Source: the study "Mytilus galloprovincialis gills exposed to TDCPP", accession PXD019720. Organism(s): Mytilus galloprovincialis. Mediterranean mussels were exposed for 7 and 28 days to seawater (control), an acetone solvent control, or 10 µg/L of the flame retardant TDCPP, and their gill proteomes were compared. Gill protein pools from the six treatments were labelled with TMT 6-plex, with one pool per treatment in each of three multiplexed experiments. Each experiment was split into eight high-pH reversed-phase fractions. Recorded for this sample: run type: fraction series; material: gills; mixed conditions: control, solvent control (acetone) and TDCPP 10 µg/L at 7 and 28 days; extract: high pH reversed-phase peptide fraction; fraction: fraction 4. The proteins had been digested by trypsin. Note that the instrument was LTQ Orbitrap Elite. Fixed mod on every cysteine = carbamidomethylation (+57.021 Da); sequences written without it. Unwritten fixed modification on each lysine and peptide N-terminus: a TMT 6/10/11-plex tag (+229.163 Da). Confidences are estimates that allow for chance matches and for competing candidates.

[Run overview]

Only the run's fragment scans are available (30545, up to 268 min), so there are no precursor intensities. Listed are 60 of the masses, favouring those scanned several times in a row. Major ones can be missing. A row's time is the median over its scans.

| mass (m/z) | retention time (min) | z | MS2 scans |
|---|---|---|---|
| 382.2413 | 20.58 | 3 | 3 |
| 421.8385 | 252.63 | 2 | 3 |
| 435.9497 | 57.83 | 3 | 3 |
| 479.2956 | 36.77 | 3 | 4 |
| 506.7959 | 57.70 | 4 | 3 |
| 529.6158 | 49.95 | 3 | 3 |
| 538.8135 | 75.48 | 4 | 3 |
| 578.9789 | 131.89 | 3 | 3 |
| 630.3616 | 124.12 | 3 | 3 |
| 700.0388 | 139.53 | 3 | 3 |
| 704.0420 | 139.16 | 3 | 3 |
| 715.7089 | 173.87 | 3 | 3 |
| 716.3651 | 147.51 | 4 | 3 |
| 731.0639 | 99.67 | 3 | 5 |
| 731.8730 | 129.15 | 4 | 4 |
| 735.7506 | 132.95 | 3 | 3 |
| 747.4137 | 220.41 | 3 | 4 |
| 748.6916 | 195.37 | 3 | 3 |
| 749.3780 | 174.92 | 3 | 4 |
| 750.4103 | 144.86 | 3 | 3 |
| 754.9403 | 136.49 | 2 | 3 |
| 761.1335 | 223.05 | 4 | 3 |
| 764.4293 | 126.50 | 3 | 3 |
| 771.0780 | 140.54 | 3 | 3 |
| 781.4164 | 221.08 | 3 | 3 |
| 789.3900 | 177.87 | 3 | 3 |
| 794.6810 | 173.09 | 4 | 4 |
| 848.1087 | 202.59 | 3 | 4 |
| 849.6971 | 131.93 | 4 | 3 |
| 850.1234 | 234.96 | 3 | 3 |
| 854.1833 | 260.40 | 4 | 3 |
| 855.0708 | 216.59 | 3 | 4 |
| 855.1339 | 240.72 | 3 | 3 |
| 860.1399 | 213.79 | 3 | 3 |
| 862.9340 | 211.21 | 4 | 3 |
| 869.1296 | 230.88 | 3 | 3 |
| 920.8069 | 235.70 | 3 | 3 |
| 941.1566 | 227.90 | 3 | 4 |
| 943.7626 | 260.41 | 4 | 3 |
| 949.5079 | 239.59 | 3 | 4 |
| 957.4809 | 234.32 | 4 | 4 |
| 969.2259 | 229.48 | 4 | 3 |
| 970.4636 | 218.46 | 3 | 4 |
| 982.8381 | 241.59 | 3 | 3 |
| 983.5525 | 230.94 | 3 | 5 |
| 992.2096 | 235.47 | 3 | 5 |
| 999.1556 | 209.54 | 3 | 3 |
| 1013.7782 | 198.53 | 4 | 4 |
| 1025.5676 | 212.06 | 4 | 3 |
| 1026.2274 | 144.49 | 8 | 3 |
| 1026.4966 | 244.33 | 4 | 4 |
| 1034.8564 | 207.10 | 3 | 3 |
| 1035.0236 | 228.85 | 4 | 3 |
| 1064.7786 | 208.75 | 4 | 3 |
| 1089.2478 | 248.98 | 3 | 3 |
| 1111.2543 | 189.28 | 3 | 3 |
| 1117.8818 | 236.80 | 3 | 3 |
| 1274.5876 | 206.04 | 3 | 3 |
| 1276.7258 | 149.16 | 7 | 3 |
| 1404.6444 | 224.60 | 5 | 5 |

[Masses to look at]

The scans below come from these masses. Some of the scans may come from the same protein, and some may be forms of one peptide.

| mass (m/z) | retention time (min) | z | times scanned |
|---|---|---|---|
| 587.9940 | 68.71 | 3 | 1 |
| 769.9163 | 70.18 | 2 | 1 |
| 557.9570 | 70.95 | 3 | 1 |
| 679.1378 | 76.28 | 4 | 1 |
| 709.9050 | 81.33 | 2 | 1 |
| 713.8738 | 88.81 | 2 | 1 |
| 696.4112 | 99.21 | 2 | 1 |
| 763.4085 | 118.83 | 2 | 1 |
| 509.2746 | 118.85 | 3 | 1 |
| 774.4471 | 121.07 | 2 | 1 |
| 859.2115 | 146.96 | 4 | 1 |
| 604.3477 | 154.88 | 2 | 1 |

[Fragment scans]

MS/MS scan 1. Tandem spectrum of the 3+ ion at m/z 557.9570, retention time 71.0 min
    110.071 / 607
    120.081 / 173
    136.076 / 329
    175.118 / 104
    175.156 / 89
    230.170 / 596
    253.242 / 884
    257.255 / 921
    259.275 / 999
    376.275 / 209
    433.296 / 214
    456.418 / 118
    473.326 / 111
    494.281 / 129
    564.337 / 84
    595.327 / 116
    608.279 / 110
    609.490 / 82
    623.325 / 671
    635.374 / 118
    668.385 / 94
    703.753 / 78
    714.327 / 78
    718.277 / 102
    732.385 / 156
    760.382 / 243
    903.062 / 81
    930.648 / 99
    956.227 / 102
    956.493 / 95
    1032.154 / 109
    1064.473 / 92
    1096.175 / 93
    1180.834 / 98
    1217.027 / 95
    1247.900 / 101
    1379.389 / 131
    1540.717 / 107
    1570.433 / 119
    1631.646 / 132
Match: TYEHYNAMGK (0.99)
Source protein: NADPH-ferrihemoprotein reductase (MGAL_10B064900, A0A8B6F0F2)
Assignments:
110.07 → Imm-H
136.08 → Imm-Y
230.17 → intact tag
376.28 → y1
433.30 → y2
494.28 → b2
564.34 → y3
595.33 → a3
623.33 → b3
635.37 → y4
732.39 → y5-NH3
760.38 → b4

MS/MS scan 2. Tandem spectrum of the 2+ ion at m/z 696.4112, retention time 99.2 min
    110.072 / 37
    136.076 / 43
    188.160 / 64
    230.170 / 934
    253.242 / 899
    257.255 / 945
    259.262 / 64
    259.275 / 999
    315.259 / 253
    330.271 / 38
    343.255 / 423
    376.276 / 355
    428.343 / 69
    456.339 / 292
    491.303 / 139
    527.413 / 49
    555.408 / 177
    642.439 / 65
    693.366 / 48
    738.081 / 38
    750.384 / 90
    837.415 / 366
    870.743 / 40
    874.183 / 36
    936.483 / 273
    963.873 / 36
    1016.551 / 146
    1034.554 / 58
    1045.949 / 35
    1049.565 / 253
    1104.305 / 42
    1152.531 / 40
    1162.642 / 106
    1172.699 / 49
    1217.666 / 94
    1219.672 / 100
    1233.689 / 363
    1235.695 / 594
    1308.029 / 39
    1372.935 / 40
Match: LIVSGSDDK (0.99)
Source protein: Centriolar protein POC1 (MGAL_10B091390, A0A8B6GCW0)
Assignments:
230.17 → intact tag
315.26 → a1
343.26 → b1
376.28 → y1
428.34 → a2
456.34 → b2
491.30 → y2
527.41 → a3
555.41 → b3
642.44 → b4
693.37 → y4
750.38 → y5
837.42 → y6
936.48 → y7
1016.55 → b8
1049.57 → y8

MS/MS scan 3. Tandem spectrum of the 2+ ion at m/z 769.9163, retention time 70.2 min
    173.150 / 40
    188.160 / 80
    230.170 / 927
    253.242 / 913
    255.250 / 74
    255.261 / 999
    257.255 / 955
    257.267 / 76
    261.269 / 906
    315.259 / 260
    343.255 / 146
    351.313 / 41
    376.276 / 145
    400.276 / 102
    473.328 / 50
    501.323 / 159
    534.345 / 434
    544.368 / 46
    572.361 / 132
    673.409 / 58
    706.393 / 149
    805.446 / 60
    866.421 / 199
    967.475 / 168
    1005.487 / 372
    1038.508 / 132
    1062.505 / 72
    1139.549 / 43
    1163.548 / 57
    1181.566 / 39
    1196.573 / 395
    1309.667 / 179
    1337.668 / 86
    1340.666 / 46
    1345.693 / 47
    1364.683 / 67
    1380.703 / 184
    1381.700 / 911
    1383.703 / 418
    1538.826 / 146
Match: IGTATCGDGTK (0.99)
Source protein: Fibrillin 1 (MGAL_10B036187, A0A8B6GUZ8)
Assignments:
230.17 → intact tag
315.26 → a1
343.26 → b1
376.28 → y1
400.28 → b2
473.33 → a3
501.32 → b3
534.35 → y3
544.37 → a4
572.36 → b4
673.41 → b5
706.39 → y5
866.42 → y6
967.48 → y7
1005.49 → b8
1038.51 → y8
1062.51 → b9
1139.55 → y9
1163.55 → b10
1196.57 → y10
1538.83 → prec

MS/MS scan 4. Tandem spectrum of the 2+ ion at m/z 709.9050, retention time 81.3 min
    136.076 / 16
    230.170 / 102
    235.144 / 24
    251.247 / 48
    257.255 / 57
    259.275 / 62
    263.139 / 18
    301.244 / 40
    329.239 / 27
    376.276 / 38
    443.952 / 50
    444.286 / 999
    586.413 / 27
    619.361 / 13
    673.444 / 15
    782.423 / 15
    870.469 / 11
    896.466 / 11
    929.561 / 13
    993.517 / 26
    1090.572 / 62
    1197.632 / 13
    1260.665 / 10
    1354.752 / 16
Match: VPPNYQDK (0.90)
Source protein: Fibrillin 1 (MGAL_10B036187, A0A8B6GUZ8)
Assignments:
136.08 → Imm-Y
230.17 → intact tag
301.24 → a1
329.24 → b1
376.28 → y1
619.36 → y3
782.42 → y4
896.47 → y5
993.52 → y6
1090.57 → y7

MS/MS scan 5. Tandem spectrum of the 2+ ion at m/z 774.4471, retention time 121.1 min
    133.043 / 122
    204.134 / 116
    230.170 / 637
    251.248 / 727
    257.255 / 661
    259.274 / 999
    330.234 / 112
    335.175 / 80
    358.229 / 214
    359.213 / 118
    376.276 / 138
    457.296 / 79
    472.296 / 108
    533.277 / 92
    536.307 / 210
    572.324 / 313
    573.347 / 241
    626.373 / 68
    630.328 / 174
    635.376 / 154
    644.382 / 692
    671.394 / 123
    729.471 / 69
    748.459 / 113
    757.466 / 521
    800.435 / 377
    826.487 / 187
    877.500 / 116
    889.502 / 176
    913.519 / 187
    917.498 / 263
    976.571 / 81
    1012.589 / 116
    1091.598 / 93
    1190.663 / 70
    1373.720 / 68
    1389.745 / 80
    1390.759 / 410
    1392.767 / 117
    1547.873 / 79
Match: QVDVELVCK (0.99)
Source protein: Fibrillin 1 (MGAL_10B036187, A0A8B6GUZ8)
Assignments:
133.04 → Imm-C(cam)
230.17 → intact tag
330.23 → a1
358.23 → b1
376.28 → y1
457.30 → b2
536.31 → y2
572.32 → b3
635.38 → y3
671.39 → b4
748.46 → y4
800.44 → b5
877.50 → y5
913.52 → b6
976.57 → y6
1012.59 → b7
1091.60 → y7
1190.66 → y8

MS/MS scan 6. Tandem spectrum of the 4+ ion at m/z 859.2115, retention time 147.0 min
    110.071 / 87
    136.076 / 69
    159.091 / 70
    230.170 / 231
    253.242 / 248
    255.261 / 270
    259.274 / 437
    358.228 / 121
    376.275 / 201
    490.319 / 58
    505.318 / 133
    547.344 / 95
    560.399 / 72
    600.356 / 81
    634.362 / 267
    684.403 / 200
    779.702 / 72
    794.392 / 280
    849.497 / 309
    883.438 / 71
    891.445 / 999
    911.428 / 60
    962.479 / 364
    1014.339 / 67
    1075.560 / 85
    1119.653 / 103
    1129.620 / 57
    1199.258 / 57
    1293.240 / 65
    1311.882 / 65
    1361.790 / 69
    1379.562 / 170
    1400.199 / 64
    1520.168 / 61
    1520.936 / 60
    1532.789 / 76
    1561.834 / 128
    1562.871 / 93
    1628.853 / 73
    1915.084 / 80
Match: KIQCALDREDTIIENTIAPCEEK (0.90)
Source protein: Fibrillin 1 (MGAL_10B036187, A0A8B6GUZ8)
Assignments:
230.17 → intact tag
376.28 → y1
505.32 → y2
634.36 → y3
794.39 → y4
891.45 → y5
962.48 → y6
1075.56 → y7
1129.62 → b15++
1532.79 → y11
1628.85 → y12-NH3

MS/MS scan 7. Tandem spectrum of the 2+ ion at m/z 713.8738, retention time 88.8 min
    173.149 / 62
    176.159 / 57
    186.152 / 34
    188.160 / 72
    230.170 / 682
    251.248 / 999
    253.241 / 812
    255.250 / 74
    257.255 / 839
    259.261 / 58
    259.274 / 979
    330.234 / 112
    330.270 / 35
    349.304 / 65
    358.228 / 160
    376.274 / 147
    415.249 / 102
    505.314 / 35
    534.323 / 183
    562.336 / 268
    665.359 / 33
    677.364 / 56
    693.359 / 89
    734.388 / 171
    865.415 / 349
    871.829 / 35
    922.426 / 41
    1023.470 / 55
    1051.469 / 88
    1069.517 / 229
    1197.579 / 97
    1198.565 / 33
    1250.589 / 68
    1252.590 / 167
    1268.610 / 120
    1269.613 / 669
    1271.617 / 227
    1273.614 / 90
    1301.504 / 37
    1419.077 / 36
Match: QGFMGDGEK (0.99)
Source protein: Fibrillin 1 (MGAL_10B036187, A0A8B6GUZ8)
Assignments:
230.17 → intact tag
330.23 → a1
358.23 → b1
376.27 → y1
415.25 → b2
505.31 → y2
534.32 → a3
562.34 → y3
665.36 → a4
677.36 → y4
693.36 → b4
734.39 → y5
922.43 → b7
1023.47 → a8
1051.47 → b8
1069.52 → y8

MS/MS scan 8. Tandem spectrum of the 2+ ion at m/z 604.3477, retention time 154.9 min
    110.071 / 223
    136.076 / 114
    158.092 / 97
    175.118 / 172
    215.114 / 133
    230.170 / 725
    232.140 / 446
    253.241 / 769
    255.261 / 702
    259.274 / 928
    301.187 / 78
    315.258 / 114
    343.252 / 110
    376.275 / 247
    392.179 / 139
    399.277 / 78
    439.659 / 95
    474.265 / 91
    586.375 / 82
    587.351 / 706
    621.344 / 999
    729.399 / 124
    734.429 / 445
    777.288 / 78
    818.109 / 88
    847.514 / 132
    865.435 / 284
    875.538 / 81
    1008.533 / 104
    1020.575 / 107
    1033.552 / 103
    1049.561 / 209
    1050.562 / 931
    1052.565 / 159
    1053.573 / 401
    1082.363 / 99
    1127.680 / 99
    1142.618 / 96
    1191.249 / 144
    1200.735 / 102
Match: IYDLLEGR (0.90)
Source protein: Centriolar protein POC1 (MGAL_10B091390, A0A8B6GCW0)
Assignments:
136.08 → Imm-Y
158.09 → y1-NH3
175.12 → y1
215.11 → y2-NH3
230.17 → intact tag
232.14 → y2
315.26 → a1
343.25 → b1
392.18 → YDL internal
474.27 → y4
587.35 → y5
621.34 → b3
734.43 → b4
847.51 → b5
865.44 → y7

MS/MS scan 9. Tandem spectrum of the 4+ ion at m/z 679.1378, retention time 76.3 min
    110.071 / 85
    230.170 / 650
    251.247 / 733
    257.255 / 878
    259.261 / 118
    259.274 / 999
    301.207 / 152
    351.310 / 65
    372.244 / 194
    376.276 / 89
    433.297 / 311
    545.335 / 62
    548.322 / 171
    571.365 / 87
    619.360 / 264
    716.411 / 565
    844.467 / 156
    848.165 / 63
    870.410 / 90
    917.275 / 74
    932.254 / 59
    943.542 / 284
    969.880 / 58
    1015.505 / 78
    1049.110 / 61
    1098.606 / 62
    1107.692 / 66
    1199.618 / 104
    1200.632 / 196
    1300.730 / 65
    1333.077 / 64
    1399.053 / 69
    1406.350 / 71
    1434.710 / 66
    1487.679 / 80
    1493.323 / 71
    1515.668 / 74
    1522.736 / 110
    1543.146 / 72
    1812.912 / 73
Match: AAPGGGDDKKADVGAPADGK (0.99)
Source protein: Small subunit ribosomal protein S10e (MGAL_10B009147, A0A8B6F519)
Assignments:
230.17 → intact tag
301.21 → b1
372.24 → b2
376.28 → y1
433.30 → y2
548.32 → y3
619.36 → y4
716.41 → y5
844.47 → y7
870.41 → b8
943.54 → y8

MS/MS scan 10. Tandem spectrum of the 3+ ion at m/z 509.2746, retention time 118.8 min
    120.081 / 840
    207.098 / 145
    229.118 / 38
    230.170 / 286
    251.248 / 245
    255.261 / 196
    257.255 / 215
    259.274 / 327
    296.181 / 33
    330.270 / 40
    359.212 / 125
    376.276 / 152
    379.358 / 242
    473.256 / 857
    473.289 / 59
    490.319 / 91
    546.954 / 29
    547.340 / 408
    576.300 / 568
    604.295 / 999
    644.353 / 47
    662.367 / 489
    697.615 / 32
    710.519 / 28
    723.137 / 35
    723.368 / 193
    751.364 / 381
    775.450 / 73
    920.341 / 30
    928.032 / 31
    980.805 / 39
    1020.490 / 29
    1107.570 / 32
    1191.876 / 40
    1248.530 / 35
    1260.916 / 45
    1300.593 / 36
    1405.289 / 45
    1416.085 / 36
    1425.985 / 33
Match: ENMFLDGNK (0.99)
Source protein: Fibrillin 1 (MGAL_10B036187, A0A8B6GUZ8)
Assignments:
120.08 → Imm-F
229.12 → LD internal
230.17 → intact tag
359.21 → b1
376.28 → y1
473.26 → b2
473.29 → y2-NH3
490.32 → y2
547.34 → y3
576.30 → a3
604.30 → b3
644.35 → y4-H2O
662.37 → y4
723.37 → a4
751.36 → b4
775.45 → y5

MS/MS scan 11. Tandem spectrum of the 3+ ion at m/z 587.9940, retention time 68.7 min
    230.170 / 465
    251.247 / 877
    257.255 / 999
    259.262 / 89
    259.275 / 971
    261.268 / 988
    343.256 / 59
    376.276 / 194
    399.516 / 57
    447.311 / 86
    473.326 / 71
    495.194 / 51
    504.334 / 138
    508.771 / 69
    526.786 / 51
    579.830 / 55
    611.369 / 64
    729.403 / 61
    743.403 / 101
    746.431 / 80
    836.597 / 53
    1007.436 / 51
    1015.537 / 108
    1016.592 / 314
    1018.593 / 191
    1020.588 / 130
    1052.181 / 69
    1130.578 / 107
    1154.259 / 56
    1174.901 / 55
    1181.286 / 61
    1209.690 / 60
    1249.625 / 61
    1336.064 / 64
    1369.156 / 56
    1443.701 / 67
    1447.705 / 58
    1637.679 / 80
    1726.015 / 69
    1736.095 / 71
Match: LRECLDNQQK (0.90)
Source protein: Centriolar protein POC1 (MGAL_10B091390, A0A8B6GCW0)
Assignments:
230.17 → intact tag
343.26 → b1
376.28 → y1
504.33 → y2
508.77 → b6++
611.37 → b3-NH3
729.40 → y4-NH3
746.43 → y4
1130.58 → b7

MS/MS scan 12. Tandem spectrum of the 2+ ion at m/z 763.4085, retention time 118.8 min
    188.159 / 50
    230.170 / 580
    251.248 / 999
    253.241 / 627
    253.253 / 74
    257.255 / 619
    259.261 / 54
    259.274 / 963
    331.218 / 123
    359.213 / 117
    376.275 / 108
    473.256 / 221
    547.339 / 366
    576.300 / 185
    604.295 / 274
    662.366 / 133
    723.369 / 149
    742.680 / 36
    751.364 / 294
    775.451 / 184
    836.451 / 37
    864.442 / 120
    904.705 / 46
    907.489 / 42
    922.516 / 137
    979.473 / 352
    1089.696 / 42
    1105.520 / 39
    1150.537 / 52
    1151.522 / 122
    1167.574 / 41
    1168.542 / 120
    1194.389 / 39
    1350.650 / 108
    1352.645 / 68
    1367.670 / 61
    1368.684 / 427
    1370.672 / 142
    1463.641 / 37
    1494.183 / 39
Same neutral mass as scan 10, at another charge and at about the same time. The peaks in common include that scan's b1, b2, b3, b4, y1, y3, y4 and y5.
Match: ENMFLDGNK (0.99)
Source protein: Fibrillin 1 (MGAL_10B036187, A0A8B6GUZ8)
Assignments:
230.17 → intact tag
331.22 → a1
359.21 → b1
376.28 → y1
473.26 → b2
547.34 → y3
576.30 → a3
604.30 → b3
662.37 → y4
723.37 → a4
751.36 → b4
775.45 → y5
836.45 → a5
864.44 → b5
922.52 → y6
979.47 → b6
1150.54 → b8

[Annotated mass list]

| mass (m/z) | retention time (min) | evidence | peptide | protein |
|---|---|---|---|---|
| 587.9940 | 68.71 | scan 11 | LRECLDNQQK | Centriolar protein POC1 (A0A8B6GCW0) |
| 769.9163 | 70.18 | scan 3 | IGTATCGDGTK | Fibrillin 1 (A0A8B6GUZ8) |
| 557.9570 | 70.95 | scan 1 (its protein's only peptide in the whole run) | TYEHYNAMGK | NADPH-ferrihemoprotein reductase (A0A8B6F0F2) (rests on one peptide) |
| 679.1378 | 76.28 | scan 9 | AAPGGGDDKKADVGAPADGK | Small subunit ribosomal protein S10e (A0A8B6F519) |
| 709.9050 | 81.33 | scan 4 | VPPNYQDK | Fibrillin 1 (A0A8B6GUZ8) |
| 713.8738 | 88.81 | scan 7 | QGFMGDGEK | Fibrillin 1 (A0A8B6GUZ8) |
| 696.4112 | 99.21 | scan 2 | LIVSGSDDK | Centriolar protein POC1 (A0A8B6GCW0) |
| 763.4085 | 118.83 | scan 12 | ENMFLDGNK | Fibrillin 1 (A0A8B6GUZ8) |
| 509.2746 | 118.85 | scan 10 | ENMFLDGNK | Fibrillin 1 (A0A8B6GUZ8) |
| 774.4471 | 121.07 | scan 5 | QVDVELVCK | Fibrillin 1 (A0A8B6GUZ8) |
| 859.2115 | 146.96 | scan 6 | KIQCALDREDTIIENTIAPCEEK | Fibrillin 1 (A0A8B6GUZ8) |
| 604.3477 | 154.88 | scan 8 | IYDLLEGR | Centriolar protein POC1 (A0A8B6GCW0) |

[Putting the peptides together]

- Scans 2, 8 and 11: 3 peptides of Centriolar protein POC1 (MGAL_10B091390, A0A8B6GCW0). These scans cover residues 158-166, 254-261 and 455-464 of its 473 residues.
- Scans 3, 4, 5, 6, 7, 10 and 12: 6 peptides of Fibrillin 1 (MGAL_10B036187, A0A8B6GUZ8). These scans cover residues 624-631, 825-833, 900-908, 996-1006, 1134-1156 and 1338-1346 of its 1369 residues.